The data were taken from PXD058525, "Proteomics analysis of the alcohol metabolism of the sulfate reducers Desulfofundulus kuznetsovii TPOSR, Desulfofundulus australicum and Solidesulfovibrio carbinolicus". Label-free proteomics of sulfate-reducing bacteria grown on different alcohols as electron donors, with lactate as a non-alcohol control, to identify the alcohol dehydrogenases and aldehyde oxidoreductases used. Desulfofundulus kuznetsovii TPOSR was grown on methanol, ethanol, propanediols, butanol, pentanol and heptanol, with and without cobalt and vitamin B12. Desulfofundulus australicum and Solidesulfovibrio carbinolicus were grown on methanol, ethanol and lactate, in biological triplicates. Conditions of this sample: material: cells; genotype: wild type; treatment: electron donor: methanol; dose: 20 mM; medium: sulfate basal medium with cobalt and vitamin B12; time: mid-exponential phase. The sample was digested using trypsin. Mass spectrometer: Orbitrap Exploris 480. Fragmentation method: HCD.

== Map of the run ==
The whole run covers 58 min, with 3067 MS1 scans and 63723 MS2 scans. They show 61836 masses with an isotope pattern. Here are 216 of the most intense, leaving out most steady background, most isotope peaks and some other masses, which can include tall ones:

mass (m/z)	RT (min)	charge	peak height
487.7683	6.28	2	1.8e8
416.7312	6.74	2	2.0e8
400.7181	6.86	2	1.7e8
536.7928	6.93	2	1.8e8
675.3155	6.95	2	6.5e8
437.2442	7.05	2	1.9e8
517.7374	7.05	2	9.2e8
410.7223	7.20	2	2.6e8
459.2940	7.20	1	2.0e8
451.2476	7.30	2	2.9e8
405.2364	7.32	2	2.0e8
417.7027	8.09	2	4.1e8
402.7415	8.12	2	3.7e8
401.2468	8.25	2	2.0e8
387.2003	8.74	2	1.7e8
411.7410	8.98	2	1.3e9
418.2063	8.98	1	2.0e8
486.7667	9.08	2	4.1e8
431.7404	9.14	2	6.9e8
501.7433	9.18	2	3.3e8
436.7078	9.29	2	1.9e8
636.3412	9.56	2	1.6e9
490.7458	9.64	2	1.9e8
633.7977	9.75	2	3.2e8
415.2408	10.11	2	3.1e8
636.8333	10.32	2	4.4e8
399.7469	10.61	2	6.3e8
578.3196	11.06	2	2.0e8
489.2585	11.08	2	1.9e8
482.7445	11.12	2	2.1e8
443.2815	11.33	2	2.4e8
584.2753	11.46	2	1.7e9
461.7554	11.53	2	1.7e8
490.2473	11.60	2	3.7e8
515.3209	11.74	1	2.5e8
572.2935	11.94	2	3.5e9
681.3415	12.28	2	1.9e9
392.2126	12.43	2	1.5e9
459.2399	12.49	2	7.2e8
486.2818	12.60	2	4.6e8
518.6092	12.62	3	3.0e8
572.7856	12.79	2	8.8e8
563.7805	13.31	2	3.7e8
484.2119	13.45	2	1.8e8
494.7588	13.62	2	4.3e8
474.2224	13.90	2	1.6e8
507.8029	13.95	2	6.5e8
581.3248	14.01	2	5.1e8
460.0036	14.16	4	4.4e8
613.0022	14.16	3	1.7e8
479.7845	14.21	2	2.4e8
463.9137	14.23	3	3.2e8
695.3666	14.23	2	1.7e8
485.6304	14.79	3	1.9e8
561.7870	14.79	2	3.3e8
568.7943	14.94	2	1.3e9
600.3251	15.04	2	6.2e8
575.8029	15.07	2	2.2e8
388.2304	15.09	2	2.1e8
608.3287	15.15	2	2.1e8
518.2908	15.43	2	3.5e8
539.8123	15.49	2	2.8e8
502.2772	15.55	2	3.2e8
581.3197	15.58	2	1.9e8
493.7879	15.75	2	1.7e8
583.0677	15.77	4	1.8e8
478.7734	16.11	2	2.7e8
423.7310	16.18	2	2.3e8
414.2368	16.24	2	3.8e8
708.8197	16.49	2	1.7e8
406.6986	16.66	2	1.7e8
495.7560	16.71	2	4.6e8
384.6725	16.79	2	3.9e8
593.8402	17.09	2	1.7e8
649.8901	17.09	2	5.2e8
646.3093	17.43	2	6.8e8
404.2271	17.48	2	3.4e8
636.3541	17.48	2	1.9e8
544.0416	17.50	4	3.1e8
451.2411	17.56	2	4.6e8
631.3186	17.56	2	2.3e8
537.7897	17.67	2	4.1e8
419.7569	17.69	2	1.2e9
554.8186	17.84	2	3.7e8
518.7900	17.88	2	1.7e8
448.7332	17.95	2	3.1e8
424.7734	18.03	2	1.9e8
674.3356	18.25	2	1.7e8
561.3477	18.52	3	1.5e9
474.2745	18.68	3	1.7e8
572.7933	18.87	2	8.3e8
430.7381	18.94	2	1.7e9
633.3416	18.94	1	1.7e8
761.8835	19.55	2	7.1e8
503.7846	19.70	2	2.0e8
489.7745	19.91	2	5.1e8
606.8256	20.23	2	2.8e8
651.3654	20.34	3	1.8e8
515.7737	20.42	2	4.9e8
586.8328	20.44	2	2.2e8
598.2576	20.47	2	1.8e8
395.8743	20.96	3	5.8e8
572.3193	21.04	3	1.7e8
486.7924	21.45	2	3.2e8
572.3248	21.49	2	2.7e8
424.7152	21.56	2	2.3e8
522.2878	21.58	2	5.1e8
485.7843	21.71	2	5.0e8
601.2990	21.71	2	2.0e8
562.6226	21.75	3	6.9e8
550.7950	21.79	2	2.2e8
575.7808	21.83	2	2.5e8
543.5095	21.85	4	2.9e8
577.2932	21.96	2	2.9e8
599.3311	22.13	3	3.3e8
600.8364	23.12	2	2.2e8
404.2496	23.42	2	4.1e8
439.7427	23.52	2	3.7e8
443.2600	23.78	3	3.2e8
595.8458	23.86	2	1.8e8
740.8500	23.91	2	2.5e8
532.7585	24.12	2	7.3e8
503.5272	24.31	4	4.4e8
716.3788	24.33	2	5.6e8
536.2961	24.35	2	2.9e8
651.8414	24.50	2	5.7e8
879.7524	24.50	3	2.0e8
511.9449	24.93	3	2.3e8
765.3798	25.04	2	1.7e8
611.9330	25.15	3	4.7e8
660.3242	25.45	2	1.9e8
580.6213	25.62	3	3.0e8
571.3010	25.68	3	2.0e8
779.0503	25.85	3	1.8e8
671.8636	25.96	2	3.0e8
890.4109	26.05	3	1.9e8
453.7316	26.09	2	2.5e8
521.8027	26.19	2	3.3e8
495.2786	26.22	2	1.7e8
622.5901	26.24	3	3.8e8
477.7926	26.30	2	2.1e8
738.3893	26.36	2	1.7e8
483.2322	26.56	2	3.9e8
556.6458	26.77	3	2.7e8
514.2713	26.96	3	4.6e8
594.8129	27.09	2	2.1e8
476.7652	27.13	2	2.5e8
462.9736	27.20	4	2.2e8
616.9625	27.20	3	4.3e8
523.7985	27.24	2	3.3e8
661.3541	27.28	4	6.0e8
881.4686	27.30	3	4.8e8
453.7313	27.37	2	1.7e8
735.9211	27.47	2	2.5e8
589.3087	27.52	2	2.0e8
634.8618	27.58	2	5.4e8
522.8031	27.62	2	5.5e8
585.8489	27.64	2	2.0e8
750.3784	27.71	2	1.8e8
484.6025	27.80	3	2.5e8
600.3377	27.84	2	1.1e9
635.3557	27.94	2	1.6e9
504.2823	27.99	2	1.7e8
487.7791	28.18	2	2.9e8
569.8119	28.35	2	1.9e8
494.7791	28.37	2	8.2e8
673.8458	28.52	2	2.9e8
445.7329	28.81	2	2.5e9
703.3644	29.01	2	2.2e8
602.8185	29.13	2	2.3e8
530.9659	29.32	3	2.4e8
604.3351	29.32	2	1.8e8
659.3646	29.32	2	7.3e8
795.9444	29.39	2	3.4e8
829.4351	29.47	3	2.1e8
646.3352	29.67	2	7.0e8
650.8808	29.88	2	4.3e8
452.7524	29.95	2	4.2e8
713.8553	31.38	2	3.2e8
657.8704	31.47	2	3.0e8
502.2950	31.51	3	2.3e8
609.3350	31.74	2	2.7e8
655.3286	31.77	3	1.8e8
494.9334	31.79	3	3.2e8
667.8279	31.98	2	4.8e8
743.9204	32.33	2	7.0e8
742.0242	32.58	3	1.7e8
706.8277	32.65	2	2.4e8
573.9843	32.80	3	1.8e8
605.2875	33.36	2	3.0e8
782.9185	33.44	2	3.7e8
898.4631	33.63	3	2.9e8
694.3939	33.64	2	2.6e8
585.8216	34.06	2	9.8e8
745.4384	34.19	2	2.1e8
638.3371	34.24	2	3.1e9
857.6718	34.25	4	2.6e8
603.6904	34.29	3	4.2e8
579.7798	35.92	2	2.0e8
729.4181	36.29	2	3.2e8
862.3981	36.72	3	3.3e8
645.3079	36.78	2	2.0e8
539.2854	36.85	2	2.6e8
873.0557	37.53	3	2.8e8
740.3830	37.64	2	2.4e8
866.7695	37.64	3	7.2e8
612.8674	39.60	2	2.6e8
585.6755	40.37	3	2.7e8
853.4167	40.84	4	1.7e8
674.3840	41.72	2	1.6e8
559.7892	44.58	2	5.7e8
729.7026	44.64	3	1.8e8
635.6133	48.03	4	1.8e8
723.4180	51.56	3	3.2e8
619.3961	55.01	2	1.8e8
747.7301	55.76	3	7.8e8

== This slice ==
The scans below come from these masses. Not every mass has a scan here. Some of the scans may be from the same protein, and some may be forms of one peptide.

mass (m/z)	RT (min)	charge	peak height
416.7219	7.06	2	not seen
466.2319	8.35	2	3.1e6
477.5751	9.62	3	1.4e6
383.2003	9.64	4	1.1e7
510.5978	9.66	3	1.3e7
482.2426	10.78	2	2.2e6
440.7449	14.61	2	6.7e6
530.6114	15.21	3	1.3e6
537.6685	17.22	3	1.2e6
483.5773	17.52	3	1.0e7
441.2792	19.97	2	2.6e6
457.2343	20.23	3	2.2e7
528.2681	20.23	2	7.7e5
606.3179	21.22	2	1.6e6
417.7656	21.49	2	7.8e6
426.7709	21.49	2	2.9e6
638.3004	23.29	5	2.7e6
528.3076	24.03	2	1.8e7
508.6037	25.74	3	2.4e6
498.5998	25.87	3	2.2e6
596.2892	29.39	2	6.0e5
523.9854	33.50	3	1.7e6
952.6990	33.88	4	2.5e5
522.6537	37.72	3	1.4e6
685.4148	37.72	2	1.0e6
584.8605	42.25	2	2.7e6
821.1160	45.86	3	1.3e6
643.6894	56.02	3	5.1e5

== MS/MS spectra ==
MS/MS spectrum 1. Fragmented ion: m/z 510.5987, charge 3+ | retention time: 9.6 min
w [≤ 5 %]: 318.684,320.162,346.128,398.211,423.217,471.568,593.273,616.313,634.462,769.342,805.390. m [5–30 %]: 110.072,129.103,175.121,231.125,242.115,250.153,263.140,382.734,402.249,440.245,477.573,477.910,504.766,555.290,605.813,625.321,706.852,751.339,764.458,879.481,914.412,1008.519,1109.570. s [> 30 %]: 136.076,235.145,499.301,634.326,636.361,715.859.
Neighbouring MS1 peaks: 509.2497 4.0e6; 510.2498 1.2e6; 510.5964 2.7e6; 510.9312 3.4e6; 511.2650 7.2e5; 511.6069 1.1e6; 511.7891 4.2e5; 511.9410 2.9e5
Interpretation: VYGTTEDKHPGVAR (confidence 99%)
Source protein: sulfate adenylyltransferase (SAMN02745219_03055, A0A1M6L4S9, Desulfofundulus thermosubterraneus)
Interpreted peaks:
* 110.072 = imm H
* 136.076 = imm Y
* 175.121 = y1
* 235.145 = a2
* 250.153 = y5 2+
* 263.140 = b2
* 318.684 = y6 2+
* 320.162 = b3
* 346.128 = int TED
* 382.734 = y7 2+
* 402.249 = y4
* 423.217 = y12 3+
* 440.245 = y8 2+
* 477.573 = y13 3+
* 477.910 = y13 3+ isotope
* 499.301 = y5
* 504.766 = y9 2+
* 555.290 = y10 2+
* 605.813 = y11 2+
* 625.321 = y12-H2O 2+
* 634.326 = y12 2+
* 636.361 = y6
* 706.852 = y13-H2O 2+
* 715.859 = y13 2+
* 764.458 = y7
* 879.481 = y8
* 1008.519 = y9
* 1109.570 = y10

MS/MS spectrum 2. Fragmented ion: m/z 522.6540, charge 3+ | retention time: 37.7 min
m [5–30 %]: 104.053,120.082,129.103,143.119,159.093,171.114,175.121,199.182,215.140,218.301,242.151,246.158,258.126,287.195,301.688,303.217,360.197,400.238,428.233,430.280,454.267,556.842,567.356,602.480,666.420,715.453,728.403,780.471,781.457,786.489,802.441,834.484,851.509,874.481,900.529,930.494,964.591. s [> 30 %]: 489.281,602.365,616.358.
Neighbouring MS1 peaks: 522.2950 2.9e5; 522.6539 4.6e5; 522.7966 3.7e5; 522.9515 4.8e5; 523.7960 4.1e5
Interpretation: TLT(-h2o)GVLVNAIIGEKR (confidence 80%)
Source protein: sulfate adenylyltransferase (SAMN02745219_03055, A0A1M6L4S9, Desulfofundulus thermosubterraneus), if the peptide is right
Interpreted peaks:
* 143.119 = int IG-CO
* 171.114 = int IG
* 175.121 = y1
* 215.140 = b2
* 301.688 = y5 2+
* 303.217 = y2
* 454.267 = b5
* 489.281 = y4
* 556.842 = y10 2+
* 567.356 = b6
* 602.365 = y5
* 666.420 = b7
* 715.453 = y6
* 780.471 = b8
* 786.489 = y7
* 834.484 = b9-NH3
* 851.509 = b9
* 900.529 = y8
* 964.591 = b10

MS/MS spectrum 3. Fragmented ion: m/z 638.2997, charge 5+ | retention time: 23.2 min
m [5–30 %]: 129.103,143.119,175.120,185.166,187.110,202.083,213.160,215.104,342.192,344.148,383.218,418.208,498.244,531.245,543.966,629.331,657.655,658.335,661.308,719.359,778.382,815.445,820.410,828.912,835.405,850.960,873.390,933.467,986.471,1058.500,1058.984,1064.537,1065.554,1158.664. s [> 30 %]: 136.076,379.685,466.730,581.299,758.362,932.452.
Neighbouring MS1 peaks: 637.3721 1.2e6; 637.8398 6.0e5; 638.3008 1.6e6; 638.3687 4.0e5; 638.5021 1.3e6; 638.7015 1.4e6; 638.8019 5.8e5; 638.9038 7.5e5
Interpretation: SNLGLTHHMFGRDHAGVGTYYDPYDAHR (confidence 90%)
Source protein: sulfate adenylyltransferase (SAMN02745219_03055, A0A1M6L4S9, Desulfofundulus thermosubterraneus)
Interpreted peaks:
* 136.076 = imm Y
* 175.120 = y1
* 202.083 = b2
* 379.685 = y6 2+
* 383.218 = y3
* 498.244 = y4
* 661.308 = y5
* 758.362 = y6
* 873.390 = y7
* 986.471 = b19-NH3 2+
Another precursor seems to contribute: VDEPGPDDLYR/2 at m/z 638.30, with b2 215.104, b3 344.148, y6 778.382, y7 835.405, y8 932.452

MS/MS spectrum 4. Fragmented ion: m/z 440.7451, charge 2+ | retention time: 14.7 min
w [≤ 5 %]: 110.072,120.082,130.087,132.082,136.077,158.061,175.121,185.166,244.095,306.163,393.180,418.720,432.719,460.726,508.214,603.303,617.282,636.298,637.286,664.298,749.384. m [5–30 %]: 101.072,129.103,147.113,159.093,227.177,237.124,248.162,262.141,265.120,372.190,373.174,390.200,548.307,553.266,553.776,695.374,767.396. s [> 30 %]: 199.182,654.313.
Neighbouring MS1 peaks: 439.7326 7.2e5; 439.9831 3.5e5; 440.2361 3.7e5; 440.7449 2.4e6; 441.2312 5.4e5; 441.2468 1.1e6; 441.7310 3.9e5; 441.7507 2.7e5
Interpretation: LLTYQDK (confidence 80%); alternatively LITYQDK (confidence 20%)
Source protein: sulfate adenylyltransferase (SAMN02745219_03055, A0A1M6L4S9, Desulfofundulus thermosubterraneus)
Interpreted peaks for the first candidate:
* 101.072 = imm Q
* 129.103 = y1-H2O
* 130.087 = y1-NH3
* 136.077 = imm Y
* 147.113 = y1
* 199.182 = a2
* 227.177 = b2
* 237.124 = int TY-CO
* 244.095 = int QD
* 262.141 = y2
* 265.120 = int TY
* 372.190 = y3-H2O
* 373.174 = y3-NH3
* 390.200 = y3
* 393.180 = int TYQ
* 553.266 = y4
* 636.298 = y5-H2O
* 637.286 = y5-NH3
* 654.313 = y5
* 749.384 = y6-H2O
* 767.396 = y6

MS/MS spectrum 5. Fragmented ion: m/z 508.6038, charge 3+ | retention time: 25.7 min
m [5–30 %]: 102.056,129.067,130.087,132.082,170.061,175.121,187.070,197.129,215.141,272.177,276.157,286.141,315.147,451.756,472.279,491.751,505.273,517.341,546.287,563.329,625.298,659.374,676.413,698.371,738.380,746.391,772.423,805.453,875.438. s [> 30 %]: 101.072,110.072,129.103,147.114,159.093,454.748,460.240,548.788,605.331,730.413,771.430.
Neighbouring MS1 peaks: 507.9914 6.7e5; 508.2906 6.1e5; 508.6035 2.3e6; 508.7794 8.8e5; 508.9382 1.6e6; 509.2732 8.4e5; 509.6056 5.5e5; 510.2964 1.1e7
Interpretation: GAWLSTHGELPVEK (confidence 99%)
Source protein: sulfate adenylyltransferase (SAMN02745219_03055, A0A1M6L4S9, Desulfofundulus thermosubterraneus)
Interpreted peaks:
* 101.072 = a2
* 102.056 = imm E
* 110.072 = imm H
* 129.067 = b2
* 129.103 = y1-H2O
* 130.087 = y1-NH3
* 147.114 = y1
* 159.093 = imm W
* 197.129 = int PV
* 276.157 = y2
* 315.147 = b3
* 454.748 = y8 2+
* 472.279 = y4
* 505.273 = y9 2+
* 548.788 = y10 2+
* 605.331 = y11 2+
* 698.371 = y12 2+
* 771.430 = y7

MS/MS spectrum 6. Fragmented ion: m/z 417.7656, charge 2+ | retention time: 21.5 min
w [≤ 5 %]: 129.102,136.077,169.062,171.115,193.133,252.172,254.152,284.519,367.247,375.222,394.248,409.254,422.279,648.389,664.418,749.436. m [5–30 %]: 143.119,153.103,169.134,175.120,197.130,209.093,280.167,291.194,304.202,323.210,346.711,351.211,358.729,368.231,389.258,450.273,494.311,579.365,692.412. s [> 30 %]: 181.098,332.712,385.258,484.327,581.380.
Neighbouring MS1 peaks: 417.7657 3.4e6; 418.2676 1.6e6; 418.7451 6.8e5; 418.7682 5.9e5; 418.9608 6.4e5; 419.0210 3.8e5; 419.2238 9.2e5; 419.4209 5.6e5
Interpretation: GLT(-h2o)PVPIR (confidence 90%)
Source protein: sulfate adenylyltransferase (SAMN02745219_03055, A0A1M6L4S9, Desulfofundulus thermosubterraneus)
Interpreted peaks:
* 143.119 = a2
* 153.103 = b2-H2O
* 169.134 = int LT(-h2o)-CO
* 171.115 = b2
* 175.120 = y1
* 181.098 = int T(-h2o)P
* 197.130 = int LT(-h2o)
* 254.152 = b3
* 280.167 = int T(-h2o)PV
* 291.194 = y5 2+
* 332.712 = y6 2+
* 367.247 = y3-H2O
* 368.231 = y3-NH3
* 385.258 = y3
* 389.258 = y7 2+
* 409.254 = prec-NH3 2+
* 422.279 = a5
* 450.273 = b5
* 484.327 = y4
* 581.380 = y5
* 664.418 = y6

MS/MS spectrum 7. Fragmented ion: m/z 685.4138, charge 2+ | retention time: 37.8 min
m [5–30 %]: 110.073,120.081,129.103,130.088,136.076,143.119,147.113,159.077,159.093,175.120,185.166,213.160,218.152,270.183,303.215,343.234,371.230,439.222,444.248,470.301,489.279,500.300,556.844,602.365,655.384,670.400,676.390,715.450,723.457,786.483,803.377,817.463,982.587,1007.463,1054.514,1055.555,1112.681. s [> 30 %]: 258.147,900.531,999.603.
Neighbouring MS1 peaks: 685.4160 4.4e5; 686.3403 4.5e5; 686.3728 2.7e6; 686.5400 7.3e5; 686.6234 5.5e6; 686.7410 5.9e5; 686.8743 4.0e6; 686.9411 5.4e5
Interpretation: TGVLVNAIIGEKR (confidence 99%)
Source protein: sulfate adenylyltransferase (SAMN02745219_03055, A0A1M6L4S9, Desulfofundulus thermosubterraneus)
Interpreted peaks:
* 159.077 = b2
* 175.120 = y1
* 185.166 = int VL-CO
* 213.160 = int VL
* 258.147 = b3
* 270.183 = int GVL
* 303.215 = y2
* 343.234 = a4
* 371.230 = b4
* 470.301 = b5
* 489.279 = y4
* 500.300 = y9 2+
* 556.844 = y10 2+
* 602.365 = y5
* 655.384 = b7
* 715.450 = y6
* 786.483 = y7
* 900.531 = y8
* 982.587 = y9-NH3
* 999.603 = y9
* 1112.681 = y10

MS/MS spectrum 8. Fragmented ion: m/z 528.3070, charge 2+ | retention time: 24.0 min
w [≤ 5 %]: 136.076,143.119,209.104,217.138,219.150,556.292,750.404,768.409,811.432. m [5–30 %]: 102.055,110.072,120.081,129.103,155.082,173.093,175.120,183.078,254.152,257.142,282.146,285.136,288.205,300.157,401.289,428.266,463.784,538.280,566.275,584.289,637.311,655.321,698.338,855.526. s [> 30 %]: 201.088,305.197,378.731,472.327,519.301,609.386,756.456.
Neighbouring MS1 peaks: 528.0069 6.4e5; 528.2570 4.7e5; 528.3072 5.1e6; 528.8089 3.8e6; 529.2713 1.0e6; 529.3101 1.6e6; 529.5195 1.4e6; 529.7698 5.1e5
Interpretation: EAVFHAILR (confidence 99%)
Source protein: sulfate adenylyltransferase (SAMN02745219_03055, A0A1M6L4S9, Desulfofundulus thermosubterraneus)
Interpreted peaks:
* 102.055 = a1
* 110.072 = imm H
* 120.081 = imm F
* 173.093 = a2
* 175.120 = y1
* 183.078 = b2-H2O
* 201.088 = b2
* 209.104 = int HA
* 257.142 = int FH-CO
* 282.146 = b3-H2O
* 285.136 = int FH
* 288.205 = y2
* 300.157 = b3
* 305.197 = y5 2+
* 378.731 = y6 2+
* 401.289 = y3
* 428.266 = y7 2+
* 463.784 = y8 2+
* 472.327 = y4
* 519.301 = prec-H2O 2+
* 556.292 = a5
* 566.275 = b5-H2O
* 584.289 = b5
* 609.386 = y5
* 637.311 = b6-H2O
* 655.321 = b6
* 750.404 = b7-H2O
* 756.456 = y6
* 768.409 = b7
* 855.526 = y7

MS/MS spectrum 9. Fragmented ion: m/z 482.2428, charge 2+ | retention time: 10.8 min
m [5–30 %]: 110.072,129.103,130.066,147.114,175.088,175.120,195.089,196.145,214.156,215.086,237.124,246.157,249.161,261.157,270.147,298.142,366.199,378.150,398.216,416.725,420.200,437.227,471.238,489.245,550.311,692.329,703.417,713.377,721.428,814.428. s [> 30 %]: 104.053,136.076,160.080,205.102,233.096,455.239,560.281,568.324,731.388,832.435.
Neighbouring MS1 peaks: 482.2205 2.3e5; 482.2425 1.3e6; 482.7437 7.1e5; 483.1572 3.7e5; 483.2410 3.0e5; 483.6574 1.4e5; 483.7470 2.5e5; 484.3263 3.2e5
Interpretation: MTYIGHGGK (confidence 99%)
Source protein: sulfate adenylyltransferase (SAMN02745219_03055, A0A1M6L4S9, Desulfofundulus thermosubterraneus)
Interpreted peaks:
* 104.053 = imm M
* 110.072 = imm H
* 129.103 = y1-H2O
* 136.076 = imm Y
* 147.114 = y1
* 195.089 = int GH
* 205.102 = a2
* 215.086 = b2-H2O
* 233.096 = b2
* 261.157 = y3
* 366.199 = y7 2+
* 378.150 = b3-H2O
* 398.216 = y4
* 416.725 = y8 2+
* 455.239 = y5
* 471.238 = int YIGH
* 568.324 = y6
* 731.388 = y7
* 814.428 = y8-H2O
* 832.435 = y8

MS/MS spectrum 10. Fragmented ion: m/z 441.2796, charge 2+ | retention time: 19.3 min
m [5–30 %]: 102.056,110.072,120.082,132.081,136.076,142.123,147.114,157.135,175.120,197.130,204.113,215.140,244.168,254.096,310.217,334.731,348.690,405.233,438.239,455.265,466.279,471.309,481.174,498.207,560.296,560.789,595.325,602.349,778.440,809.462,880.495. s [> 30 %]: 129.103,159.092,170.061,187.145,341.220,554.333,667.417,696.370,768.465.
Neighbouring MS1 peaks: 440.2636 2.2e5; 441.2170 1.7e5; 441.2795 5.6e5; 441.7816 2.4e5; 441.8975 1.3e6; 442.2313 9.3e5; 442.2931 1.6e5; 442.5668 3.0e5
Interpretation: ITLVNPPK (confidence 99%)
Source protein: sulfate adenylyltransferase (SAMN02745219_03055, A0A1M6L4S9, Desulfofundulus thermosubterraneus)
Interpreted peaks:
* 129.103 = y1-H2O
* 147.114 = y1
* 187.145 = a2
* 197.130 = b2-H2O
* 215.140 = b2
* 244.168 = y2
* 310.217 = b3-H2O
* 341.220 = y3
* 438.239 = y4-NH3
* 455.265 = y4
* 554.333 = y5
* 667.417 = y6
* 768.465 = y7
Another precursor seems to contribute: WQEAITEYRK/3 at m/z 441.90, with y3 466.279, y4 595.325, y5 696.370, y7 880.495

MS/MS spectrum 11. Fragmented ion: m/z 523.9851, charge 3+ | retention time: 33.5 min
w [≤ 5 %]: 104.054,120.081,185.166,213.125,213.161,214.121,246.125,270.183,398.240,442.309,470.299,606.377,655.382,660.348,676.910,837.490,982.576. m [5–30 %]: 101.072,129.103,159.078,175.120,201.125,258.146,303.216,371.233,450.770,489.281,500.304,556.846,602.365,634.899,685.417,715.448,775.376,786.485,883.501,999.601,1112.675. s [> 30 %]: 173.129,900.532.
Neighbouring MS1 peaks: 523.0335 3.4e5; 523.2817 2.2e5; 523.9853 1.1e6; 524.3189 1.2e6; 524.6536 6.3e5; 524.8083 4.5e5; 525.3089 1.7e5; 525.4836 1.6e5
Relative to scan 7, this peptide measures about 200.12 Da heavier. The peaks in common include that scan's y5, y6, y7, y8, y9, y9 2+, y10 and y10 2+.
Interpretation: TVTGVLVNAIIGEKR (confidence 99%)
Source protein: a variant or close relative of sulfate adenylyltransferase (SAMN02745219_03055, A0A1M6L4S9, Desulfofundulus thermosubterraneus)
Interpreted peaks:
* 159.078 = int TG
* 173.129 = a2
* 175.120 = y1
* 185.166 = int VL-CO
* 201.125 = b2
* 213.161 = int VL
* 214.121 = int VN
* 258.146 = int EK
* 270.183 = int GVL
* 303.216 = y2
* 371.233 = int TGVL
* 398.240 = int LVNA
* 450.770 = y8 2+
* 489.281 = y4
* 500.304 = y9 2+
* 556.846 = y10 2+
* 602.365 = y5
* 606.377 = y11 2+
* 634.899 = y12 2+
* 676.910 = y13-NH3 2+
* 685.417 = y13 2+
* 715.448 = y6
* 786.485 = y7
* 837.490 = b9-H2O
* 883.501 = y8-NH3
* 900.532 = y8
* 982.576 = y9-NH3
* 999.601 = y9
* 1112.675 = y10

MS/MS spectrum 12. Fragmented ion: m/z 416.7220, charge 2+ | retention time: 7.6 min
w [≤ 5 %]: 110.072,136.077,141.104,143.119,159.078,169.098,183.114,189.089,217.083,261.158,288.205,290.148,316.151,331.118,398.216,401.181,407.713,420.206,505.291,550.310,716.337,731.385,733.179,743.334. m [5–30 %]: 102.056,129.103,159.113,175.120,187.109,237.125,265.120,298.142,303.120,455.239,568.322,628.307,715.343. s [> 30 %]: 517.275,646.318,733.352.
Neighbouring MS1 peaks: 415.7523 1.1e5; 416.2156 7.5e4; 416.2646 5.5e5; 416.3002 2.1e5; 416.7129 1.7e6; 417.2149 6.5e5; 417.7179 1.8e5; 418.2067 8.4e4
Relative to scan 9, this peptide measures about 131.04 Da lighter. Shared peaks include scan 9's y3, y4, y5, y6 and y7.
Interpretation: TYIGHGGK (confidence 99%)
Source protein: sulfate adenylyltransferase (SAMN02745219_03055, A0A1M6L4S9, Desulfofundulus thermosubterraneus)
Interpreted peaks:
* 110.072 = imm H
* 129.103 = y1-H2O
* 136.077 = imm Y
* 187.109 = y2-NH3
* 237.125 = a2
* 261.158 = y3
* 265.120 = b2
* 398.216 = y4
* 407.713 = prec-H2O 2+
* 455.239 = y5
* 568.322 = y6
* 731.385 = y7
Another precursor seems to contribute: VSEVQDR/2 at m/z 416.71, with y1 175.120, y2 290.148, b3 316.151, y4 517.275, y5 646.318, y6 733.352

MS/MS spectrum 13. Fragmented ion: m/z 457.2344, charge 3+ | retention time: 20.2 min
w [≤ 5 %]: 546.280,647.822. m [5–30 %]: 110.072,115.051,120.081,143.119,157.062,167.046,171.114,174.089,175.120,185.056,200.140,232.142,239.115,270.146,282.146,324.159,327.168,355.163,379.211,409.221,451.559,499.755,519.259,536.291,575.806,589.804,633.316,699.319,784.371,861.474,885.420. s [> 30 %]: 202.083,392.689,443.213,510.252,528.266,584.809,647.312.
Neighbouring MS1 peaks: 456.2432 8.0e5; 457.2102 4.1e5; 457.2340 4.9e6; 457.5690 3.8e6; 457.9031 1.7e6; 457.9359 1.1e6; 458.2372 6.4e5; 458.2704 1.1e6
Interpretation: SNLGLTHHMFGR (confidence 99%)
Source protein: sulfate adenylyltransferase (SAMN02745219_03055, A0A1M6L4S9, Desulfofundulus thermosubterraneus)
Interpreted peaks:
* 110.072 = imm H
* 120.081 = imm F
* 143.119 = int LG-CO
* 171.114 = int LG
* 174.089 = a2
* 175.120 = y1
* 185.056 = b2-NH3
* 202.083 = b2
* 232.142 = y2
* 239.115 = int TH
* 324.159 = y5 2+
* 355.163 = b4-NH3
* 379.211 = y3
* 392.689 = y6 2+
* 409.221 = int GLTH
* 443.213 = y7 2+
* 451.559 = prec-NH3 3+
* 499.755 = y8 2+
* 510.252 = y4
* 519.259 = y9-H2O 2+
* 528.266 = y9 2+
* 575.806 = y10-H2O 2+
* 584.809 = y10 2+
* 633.316 = y11-NH3 2+
* 647.312 = y5
* 784.371 = y6
* 885.420 = y7

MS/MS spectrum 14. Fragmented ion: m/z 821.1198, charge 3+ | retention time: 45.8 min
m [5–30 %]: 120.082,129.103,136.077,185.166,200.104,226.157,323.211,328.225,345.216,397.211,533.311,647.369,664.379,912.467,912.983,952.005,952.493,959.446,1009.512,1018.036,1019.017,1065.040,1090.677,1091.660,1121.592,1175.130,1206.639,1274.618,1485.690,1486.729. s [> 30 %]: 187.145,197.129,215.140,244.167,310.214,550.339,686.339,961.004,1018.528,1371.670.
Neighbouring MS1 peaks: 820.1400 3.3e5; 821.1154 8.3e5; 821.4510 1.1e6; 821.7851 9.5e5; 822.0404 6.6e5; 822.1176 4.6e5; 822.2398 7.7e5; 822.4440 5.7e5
Interpretation: ITLVNPPKINPPFDEFFFTPK (confidence 99%)
Source protein: sulfate adenylyltransferase (SAMN02745219_03055, A0A1M6L4S9, Desulfofundulus thermosubterraneus)
Interpreted peaks:
* 120.082 = imm F
* 129.103 = y1-H2O
* 187.145 = a2
* 197.129 = b2-H2O
* 215.140 = b2
* 226.157 = y2-H2O
* 244.167 = y2
* 310.214 = b3-H2O
* 323.211 = int PPK
* 328.225 = b3
* 345.216 = y3
* 550.339 = int PPKIN
* 686.339 = y11 2+
* 952.005 = y16-H2O 2+
* 952.493 = y16-NH3 2+
* 961.004 = y16 2+
* 1009.512 = y17-NH3 2+
* 1018.036 = y17 2+
* 1090.677 = b10
* 1274.618 = y10
* 1371.670 = y11

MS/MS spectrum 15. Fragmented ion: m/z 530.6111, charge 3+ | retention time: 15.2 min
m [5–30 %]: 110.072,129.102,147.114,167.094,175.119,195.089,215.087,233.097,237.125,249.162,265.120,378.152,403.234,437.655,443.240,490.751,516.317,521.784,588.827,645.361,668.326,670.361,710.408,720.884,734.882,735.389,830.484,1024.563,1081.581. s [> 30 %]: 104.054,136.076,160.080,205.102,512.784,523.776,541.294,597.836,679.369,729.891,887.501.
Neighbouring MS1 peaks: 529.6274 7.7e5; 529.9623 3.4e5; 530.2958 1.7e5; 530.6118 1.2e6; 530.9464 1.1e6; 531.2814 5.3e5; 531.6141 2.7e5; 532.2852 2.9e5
Relative to scan 9, the neutral mass is about 626.34 Da heavier. Shared peaks include that scan's b2. Shifted by that mass, divided by the ion's charge: that scan's y3 to 887.501 (y8 here), y4 to 1024.563 (y9 here), y5 to 1081.581 (y10 here), y7 2+ to 679.369 (y12 2+ here), y8 2+ to 729.891 (y13 2+ here).
Interpretation: MTYIGHGGKEIVER (confidence 99%)
Source protein: sulfate adenylyltransferase (SAMN02745219_03055, A0A1M6L4S9, Desulfofundulus thermosubterraneus)
Interpreted peaks:
* 104.054 = imm M
* 110.072 = imm H
* 136.076 = imm Y
* 167.094 = int GH-CO
* 175.119 = y1
* 195.089 = int GH
* 205.102 = a2
* 215.087 = b2-H2O
* 233.097 = b2
* 237.125 = int TY-CO
* 265.120 = int TY
* 378.152 = b3-H2O
* 403.234 = y3
* 512.784 = y9 2+
* 516.317 = y4
* 541.294 = y10 2+
* 588.827 = y11-H2O 2+
* 597.836 = y11 2+
* 645.361 = y5
* 670.361 = y12-H2O 2+
* 679.369 = y12 2+
* 720.884 = y13-H2O 2+
* 729.891 = y13 2+
* 830.484 = y7
* 887.501 = y8
* 1024.563 = y9
* 1081.581 = y10

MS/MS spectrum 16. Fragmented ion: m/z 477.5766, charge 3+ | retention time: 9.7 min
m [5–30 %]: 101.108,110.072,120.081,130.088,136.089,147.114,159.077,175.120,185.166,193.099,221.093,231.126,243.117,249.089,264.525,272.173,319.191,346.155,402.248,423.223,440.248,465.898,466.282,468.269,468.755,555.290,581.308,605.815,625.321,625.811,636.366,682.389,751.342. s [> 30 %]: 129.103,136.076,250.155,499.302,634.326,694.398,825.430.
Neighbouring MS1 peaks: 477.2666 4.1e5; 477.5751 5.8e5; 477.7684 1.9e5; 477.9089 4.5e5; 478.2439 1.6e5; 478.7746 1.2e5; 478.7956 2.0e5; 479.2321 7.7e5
Compared with scan 1, the neutral mass is about 99.07 Da lighter. The peaks in common include scan 1's y5, y5 2+, y6, y8 2+, y10 2+, y11 2+, y12 2+ and y12 3+. Moved by the same mass: that scan's b3 to 221.093 (b2 here).
Interpretation: YGTTEDKHPGVAR (confidence 99%)
Source protein: sulfate adenylyltransferase (SAMN02745219_03055, A0A1M6L4S9, Desulfofundulus thermosubterraneus)
Interpreted peaks:
* 101.108 = imm K
* 110.072 = imm H
* 136.076 = imm Y
* 159.077 = int GT
* 175.120 = y1
* 193.099 = a2
* 221.093 = b2
* 250.155 = y5 2+
* 402.248 = y4
* 423.223 = y12 3+
* 440.248 = y8 2+
* 499.302 = y5
* 555.290 = y10 2+
* 605.815 = y11 2+
* 625.321 = y12-H2O 2+
* 625.811 = y12-NH3 2+
* 634.326 = y12 2+
* 636.366 = y6

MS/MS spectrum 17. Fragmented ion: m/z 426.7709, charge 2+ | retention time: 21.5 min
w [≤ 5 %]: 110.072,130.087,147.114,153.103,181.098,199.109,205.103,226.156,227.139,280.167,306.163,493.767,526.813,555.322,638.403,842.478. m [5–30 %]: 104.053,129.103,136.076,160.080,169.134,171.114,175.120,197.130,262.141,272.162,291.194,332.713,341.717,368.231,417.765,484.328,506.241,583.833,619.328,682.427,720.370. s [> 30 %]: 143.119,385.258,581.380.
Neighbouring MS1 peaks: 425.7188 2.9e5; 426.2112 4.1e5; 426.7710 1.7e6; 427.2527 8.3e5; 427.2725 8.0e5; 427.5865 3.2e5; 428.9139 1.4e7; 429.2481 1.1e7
Relative to scan 6, the neutral mass is about 18.01 Da heavier. Shared peaks include that scan's b2, y1, y3, y4, y5 and y5 2+. Shifted by that mass, divided by the ion's charge: scan 6's b3 to 272.162, y6 to 682.427, y6 2+ to 341.717.
Interpretation: GLTPVPIR (confidence 99%)
Source protein: sulfate adenylyltransferase (SAMN02745219_03055, A0A1M6L4S9, Desulfofundulus thermosubterraneus)
Interpreted peaks:
* 143.119 = a2
* 153.103 = b2-H2O
* 169.134 = int PV-CO
* 171.114 = b2
* 175.120 = y1
* 181.098 = int TP-H2O
* 197.130 = int PV
* 199.109 = int TP
* 272.162 = b3
* 291.194 = y5 2+
* 332.713 = y6-H2O 2+
* 341.717 = y6 2+
* 368.231 = y3-NH3
* 385.258 = y3
* 417.765 = prec-H2O 2+
* 484.328 = y4
* 581.380 = y5
* 682.427 = y6

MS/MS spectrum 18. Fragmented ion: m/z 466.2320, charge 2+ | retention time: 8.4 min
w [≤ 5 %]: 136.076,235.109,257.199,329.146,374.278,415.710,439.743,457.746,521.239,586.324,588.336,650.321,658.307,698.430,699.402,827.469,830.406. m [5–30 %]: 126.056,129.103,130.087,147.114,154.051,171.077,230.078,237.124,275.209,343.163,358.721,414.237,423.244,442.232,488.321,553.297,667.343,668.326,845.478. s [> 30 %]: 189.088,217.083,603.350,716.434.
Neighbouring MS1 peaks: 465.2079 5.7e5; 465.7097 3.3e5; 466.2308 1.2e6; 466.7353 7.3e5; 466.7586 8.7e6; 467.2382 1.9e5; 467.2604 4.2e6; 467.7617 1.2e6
Interpretation: TYNYKDK (confidence 80%); alternatively TYNYDKK (confidence 20%)
Source protein: sulfate adenylyltransferase (SAMN02745219_03055, A0A1M6L4S9, Desulfofundulus thermosubterraneus), if the peptide is right
Interpreted peaks for the first candidate:
* 129.103 = y1-H2O
* 130.087 = y1-NH3
* 136.076 = imm Y
* 147.114 = y1
* 237.124 = a2
* 415.710 = y6 2+
* 553.297 = y4
* 650.321 = y5-NH3
* 667.343 = y5
* 830.406 = y6

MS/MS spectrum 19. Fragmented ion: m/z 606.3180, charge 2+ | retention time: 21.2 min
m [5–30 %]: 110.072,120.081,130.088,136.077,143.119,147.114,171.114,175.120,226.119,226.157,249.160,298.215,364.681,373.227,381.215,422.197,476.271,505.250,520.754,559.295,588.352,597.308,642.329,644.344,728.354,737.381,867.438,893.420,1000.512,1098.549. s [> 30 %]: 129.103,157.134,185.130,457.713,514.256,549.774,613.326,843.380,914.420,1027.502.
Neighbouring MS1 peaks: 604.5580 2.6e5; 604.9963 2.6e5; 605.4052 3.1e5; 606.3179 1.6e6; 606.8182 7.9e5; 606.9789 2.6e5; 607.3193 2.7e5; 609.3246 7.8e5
Interpretation: IAIADDHGLMR (confidence 99%)
Source protein: DNA-binding response regulator (C3Y92_11315, A0A4P6HKT6, Solidesulfovibrio carbinolicus)
Interpreted peaks:
* 110.072 = imm H
* 143.119 = int GL-CO
* 157.134 = a2
* 171.114 = int GL
* 175.120 = y1
* 185.130 = b2
* 298.215 = b3
* 364.681 = y6 2+
* 422.197 = y7 2+
* 457.713 = y8 2+
* 476.271 = y4
* 505.250 = y9-H2O 2+
* 514.256 = y9 2+
* 549.774 = y10 2+
* 597.308 = prec-H2O 2+
* 613.326 = y5
* 728.354 = y6
* 843.380 = y7
* 914.420 = y8
* 1027.502 = y9
* 1098.549 = y10

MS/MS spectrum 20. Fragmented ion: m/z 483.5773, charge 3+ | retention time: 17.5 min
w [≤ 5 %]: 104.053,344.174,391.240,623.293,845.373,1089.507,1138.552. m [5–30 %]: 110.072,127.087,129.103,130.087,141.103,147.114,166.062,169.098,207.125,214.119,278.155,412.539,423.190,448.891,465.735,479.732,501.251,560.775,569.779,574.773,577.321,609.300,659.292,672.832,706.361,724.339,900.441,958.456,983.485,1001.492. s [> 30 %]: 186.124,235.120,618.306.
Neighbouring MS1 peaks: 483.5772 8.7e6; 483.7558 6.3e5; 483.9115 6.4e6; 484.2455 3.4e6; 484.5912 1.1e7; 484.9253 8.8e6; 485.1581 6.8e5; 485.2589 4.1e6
Interpretation: NVPHTGHEWLMK (confidence 99%)
Source protein: sulfate adenylyltransferase (SAMN02745219_03055, A0A1M6L4S9, Desulfofundulus thermosubterraneus)
Interpreted peaks:
* 104.053 = imm M
* 110.072 = imm H
* 129.103 = y1-H2O
* 130.087 = y1-NH3
* 147.114 = y1
* 186.124 = a2
* 207.125 = int PH-CO
* 214.119 = b2
* 235.120 = int PH
* 278.155 = y2
* 391.240 = y3
* 412.539 = y10 3+
* 501.251 = y8 2+
* 560.775 = y9-H2O 2+
* 569.779 = y9 2+
* 577.321 = y4
* 609.300 = y10-H2O 2+
* 618.306 = y10 2+
* 659.292 = int PHTGHE
* 706.361 = y5
* 900.441 = y7
* 983.485 = y8-H2O
* 1001.492 = y8
* 1138.552 = y9

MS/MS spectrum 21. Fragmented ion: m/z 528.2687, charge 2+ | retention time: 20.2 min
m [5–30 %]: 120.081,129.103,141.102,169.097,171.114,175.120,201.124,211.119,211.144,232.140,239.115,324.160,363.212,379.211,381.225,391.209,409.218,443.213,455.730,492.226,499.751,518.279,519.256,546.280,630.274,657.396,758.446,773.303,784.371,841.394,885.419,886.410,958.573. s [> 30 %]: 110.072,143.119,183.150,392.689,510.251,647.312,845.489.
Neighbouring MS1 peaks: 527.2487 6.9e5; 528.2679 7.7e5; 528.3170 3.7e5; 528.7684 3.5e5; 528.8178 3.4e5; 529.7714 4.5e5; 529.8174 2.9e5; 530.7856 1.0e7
Against scan 13, this peptide measures about 314.16 Da lighter. The two peak together, so the shorter may have broken off the longer in the ion source. Shared peaks include scan 13's y4, y5, y5 2+, y6, y6 2+, y7, y7 2+ and y8 2+.
Interpretation: GLTHHMFGR (confidence 99%)
Source protein: sulfate adenylyltransferase (SAMN02745219_03055, A0A1M6L4S9, Desulfofundulus thermosubterraneus)
Interpreted peaks:
* 110.072 = imm H
* 120.081 = imm F
* 143.119 = a2
* 171.114 = b2
* 175.120 = y1
* 211.119 = int TH-CO
* 232.140 = y2
* 239.115 = int TH
* 324.160 = y5 2+
* 379.211 = y3
* 381.225 = a4
* 391.209 = b4-H2O
* 392.689 = y6 2+
* 409.218 = b4
* 443.213 = y7 2+
* 499.751 = y8 2+
* 510.251 = y4
* 519.256 = prec-H2O 2+
* 546.280 = b5
* 647.312 = y5
* 784.371 = y6
* 885.419 = y7

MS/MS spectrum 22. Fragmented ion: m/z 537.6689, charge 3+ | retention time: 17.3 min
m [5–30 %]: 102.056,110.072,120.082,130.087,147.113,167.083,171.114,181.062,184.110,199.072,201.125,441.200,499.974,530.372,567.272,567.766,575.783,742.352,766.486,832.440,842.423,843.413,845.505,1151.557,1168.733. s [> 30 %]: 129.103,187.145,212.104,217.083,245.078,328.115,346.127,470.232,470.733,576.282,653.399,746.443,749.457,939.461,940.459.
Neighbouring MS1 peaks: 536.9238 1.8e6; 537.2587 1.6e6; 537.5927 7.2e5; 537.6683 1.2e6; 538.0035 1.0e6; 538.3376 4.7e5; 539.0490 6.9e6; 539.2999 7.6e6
Interpretation: no reliable match

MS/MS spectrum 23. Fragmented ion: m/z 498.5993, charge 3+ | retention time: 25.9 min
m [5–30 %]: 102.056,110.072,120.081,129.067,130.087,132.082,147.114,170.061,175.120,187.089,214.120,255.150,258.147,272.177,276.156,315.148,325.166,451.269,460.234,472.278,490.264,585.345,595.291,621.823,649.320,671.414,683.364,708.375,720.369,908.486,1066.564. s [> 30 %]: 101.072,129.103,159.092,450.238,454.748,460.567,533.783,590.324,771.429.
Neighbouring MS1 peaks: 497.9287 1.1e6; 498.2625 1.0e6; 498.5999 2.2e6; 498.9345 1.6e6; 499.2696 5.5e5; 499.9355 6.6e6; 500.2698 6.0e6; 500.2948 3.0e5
Interpretation: GAWLSAHGELPVEK (confidence 99%)
Source protein: a variant or close relative of sulfate adenylyltransferase (SAMN02745219_03055, A0A1M6L4S9, Desulfofundulus thermosubterraneus)
Interpreted peaks:
* 101.072 = a2
* 102.056 = imm E
* 110.072 = imm H
* 129.067 = b2
* 129.103 = y1-H2O
* 130.087 = y1-NH3
* 147.114 = y1
* 159.092 = imm W
* 258.147 = y2-H2O
* 276.156 = y2
* 315.148 = b3
* 454.748 = y8 2+
* 472.278 = y4
* 490.264 = y9 2+
* 533.783 = y10 2+
* 590.324 = y11 2+
* 683.364 = y12 2+
* 771.429 = y7
* 908.486 = y8
* 1066.564 = y10

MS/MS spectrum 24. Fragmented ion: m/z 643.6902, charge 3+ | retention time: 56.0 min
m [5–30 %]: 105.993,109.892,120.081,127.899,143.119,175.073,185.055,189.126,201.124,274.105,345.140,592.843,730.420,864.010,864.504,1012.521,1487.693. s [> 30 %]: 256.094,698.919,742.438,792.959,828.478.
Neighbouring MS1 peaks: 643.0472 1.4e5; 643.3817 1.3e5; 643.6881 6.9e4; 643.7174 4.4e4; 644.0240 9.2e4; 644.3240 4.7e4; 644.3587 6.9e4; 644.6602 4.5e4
Interpretation: DSAATSLVAAIEAVLRGER (confidence 90%)
Source protein: DNA-binding response regulator (C3Y92_11315, A0A4P6HKT6, Solidesulfovibrio carbinolicus)
Interpreted peaks:
* 175.073 = a2
* 185.055 = b2-H2O
* 201.124 = int SL
* 256.094 = b3-H2O
* 274.105 = b3
* 345.140 = b4
* 592.843 = y11 2+
* 698.919 = y13 2+
* 742.438 = y14 2+
* 792.959 = y15 2+
* 828.478 = y16 2+

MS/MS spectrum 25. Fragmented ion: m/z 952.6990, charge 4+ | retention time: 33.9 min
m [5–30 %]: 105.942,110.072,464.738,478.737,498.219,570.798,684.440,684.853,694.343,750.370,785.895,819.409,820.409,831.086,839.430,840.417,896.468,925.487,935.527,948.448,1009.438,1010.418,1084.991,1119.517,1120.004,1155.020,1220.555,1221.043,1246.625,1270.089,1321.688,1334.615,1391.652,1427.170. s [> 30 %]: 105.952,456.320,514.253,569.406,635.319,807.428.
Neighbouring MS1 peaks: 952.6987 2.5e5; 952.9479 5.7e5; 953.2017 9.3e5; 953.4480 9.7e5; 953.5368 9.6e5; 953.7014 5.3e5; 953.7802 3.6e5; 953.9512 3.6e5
Interpretation: not identified

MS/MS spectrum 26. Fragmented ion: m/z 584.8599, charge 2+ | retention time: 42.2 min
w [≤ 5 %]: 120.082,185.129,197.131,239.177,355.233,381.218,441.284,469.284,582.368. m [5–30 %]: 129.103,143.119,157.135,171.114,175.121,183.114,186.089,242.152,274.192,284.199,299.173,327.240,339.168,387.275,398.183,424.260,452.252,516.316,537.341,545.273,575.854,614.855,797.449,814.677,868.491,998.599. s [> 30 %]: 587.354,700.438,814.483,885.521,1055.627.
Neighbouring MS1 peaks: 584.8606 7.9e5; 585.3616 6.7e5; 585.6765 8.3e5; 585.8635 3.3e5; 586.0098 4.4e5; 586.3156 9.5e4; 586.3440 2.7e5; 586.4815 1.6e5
Interpretation: LGLANLAELVR (confidence 99%)
Source protein: DNA-binding response regulator (C3Y92_11315, A0A4P6HKT6, Solidesulfovibrio carbinolicus)
Interpreted peaks:
* 143.119 = a2
* 157.135 = int LA-CO
* 171.114 = b2
* 175.121 = y1
* 185.129 = int LA
* 186.089 = int AN
* 242.152 = int GLA
* 274.192 = y2
* 284.199 = b3
* 299.173 = int LAN
* 327.240 = a4
* 355.233 = b4
* 387.275 = y3
* 441.284 = a5
* 452.252 = b5-NH3
* 469.284 = b5
* 516.316 = y4
* 575.854 = prec-H2O 2+
* 582.368 = b6
* 587.354 = y5
* 700.438 = y6
* 797.449 = y7-NH3
* 814.483 = y7
* 868.491 = y8-NH3
* 885.521 = y8
* 998.599 = y9
* 1055.627 = y10

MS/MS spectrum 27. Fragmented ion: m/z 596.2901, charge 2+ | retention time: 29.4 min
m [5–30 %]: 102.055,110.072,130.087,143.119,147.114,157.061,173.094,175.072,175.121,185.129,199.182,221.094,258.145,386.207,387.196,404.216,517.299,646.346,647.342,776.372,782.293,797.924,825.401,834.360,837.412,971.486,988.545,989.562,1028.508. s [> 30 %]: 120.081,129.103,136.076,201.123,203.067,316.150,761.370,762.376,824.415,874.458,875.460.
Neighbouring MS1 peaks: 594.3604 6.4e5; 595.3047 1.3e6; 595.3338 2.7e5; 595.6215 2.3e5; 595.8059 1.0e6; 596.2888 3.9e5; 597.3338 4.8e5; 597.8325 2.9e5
Interpretation: YGFGSAFVTDK (confidence 90%)
Source protein: sulfate adenylyltransferase (SAMN02745219_03055, A0A1M6L4S9, Desulfofundulus thermosubterraneus)
Interpreted peaks:
* 120.081 = imm F
* 129.103 = y1-H2O
* 130.087 = y1-NH3
* 136.076 = imm Y
* 147.114 = y1
* 221.094 = b2
* 316.150 = int VTD
* 824.415 = y8
* 971.486 = y9
* 1028.508 = y10

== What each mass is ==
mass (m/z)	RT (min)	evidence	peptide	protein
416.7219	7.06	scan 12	TYIGHGGK	sulfate adenylyltransferase (A0A1M6L4S9)
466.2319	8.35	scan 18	TYNYKDK (uncertain)	sulfate adenylyltransferase (A0A1M6L4S9), if the peptide is right
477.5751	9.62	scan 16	YGTTEDKHPGVAR	sulfate adenylyltransferase (A0A1M6L4S9)
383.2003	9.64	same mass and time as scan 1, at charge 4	VYGTTEDKHPGVAR	sulfate adenylyltransferase (A0A1M6L4S9)
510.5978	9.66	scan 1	VYGTTEDKHPGVAR	sulfate adenylyltransferase (A0A1M6L4S9)
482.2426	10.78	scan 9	MTYIGHGGK	sulfate adenylyltransferase (A0A1M6L4S9)
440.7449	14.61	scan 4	LLTYQDK (I or L uncertain)	sulfate adenylyltransferase (A0A1M6L4S9)
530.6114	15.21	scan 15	MTYIGHGGKEIVER	sulfate adenylyltransferase (A0A1M6L4S9)
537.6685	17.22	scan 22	unknown	-
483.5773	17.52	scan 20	NVPHTGHEWLMK	sulfate adenylyltransferase (A0A1M6L4S9)
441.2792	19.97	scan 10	ITLVNPPK	sulfate adenylyltransferase (A0A1M6L4S9)
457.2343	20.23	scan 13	SNLGLTHHMFGR	sulfate adenylyltransferase (A0A1M6L4S9)
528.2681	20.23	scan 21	GLTHHMFGR	sulfate adenylyltransferase (A0A1M6L4S9)
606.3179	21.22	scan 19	IAIADDHGLMR	DNA-binding response regulator (A0A4P6HKT6)
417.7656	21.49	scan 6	GLT(-h2o)PVPIR	sulfate adenylyltransferase (A0A1M6L4S9)
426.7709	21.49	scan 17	GLTPVPIR	sulfate adenylyltransferase (A0A1M6L4S9)
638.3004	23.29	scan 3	SNLGLTHHMFGRDHAGVGTYYDPYDAHR	sulfate adenylyltransferase (A0A1M6L4S9)
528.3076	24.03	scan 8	EAVFHAILR	sulfate adenylyltransferase (A0A1M6L4S9)
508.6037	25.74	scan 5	GAWLSTHGELPVEK	sulfate adenylyltransferase (A0A1M6L4S9)
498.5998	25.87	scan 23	GAWLSAHGELPVEK	a variant or close relative of sulfate adenylyltransferase (A0A1M6L4S9)
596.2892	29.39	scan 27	YGFGSAFVTDK	sulfate adenylyltransferase (A0A1M6L4S9)
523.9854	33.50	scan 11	TVTGVLVNAIIGEKR	a variant or close relative of sulfate adenylyltransferase (A0A1M6L4S9)
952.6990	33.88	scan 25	unknown	-
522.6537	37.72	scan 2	TLT(-h2o)GVLVNAIIGEKR (uncertain)	sulfate adenylyltransferase (A0A1M6L4S9), if the peptide is right
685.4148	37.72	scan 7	TGVLVNAIIGEKR	sulfate adenylyltransferase (A0A1M6L4S9)
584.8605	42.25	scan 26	LGLANLAELVR	DNA-binding response regulator (A0A4P6HKT6)
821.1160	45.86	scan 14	ITLVNPPKINPPFDEFFFTPK	sulfate adenylyltransferase (A0A1M6L4S9)
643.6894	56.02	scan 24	DSAATSLVAAIEAVLRGER	DNA-binding response regulator (A0A4P6HKT6)

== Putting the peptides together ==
- Scans 1, 3, 4, 5, 6, 7, 8, 9, 10, 11, 12, 13, 14, 15, 16, 17, 20, 21, 23 and 27: 19 peptides of sulfate adenylyltransferase (SAMN02745219_03055, A0A1M6L4S9, Desulfofundulus thermosubterraneus) or of its close relatives. Scans 2 and 18 may belong here too.
- Scans 19, 24 and 26: 3 peptides of DNA-binding response regulator (C3Y92_11315, A0A4P6HKT6, Solidesulfovibrio carbinolicus). These scans cover residues 8-18, 109-127 and 201-211 of its 226 residues.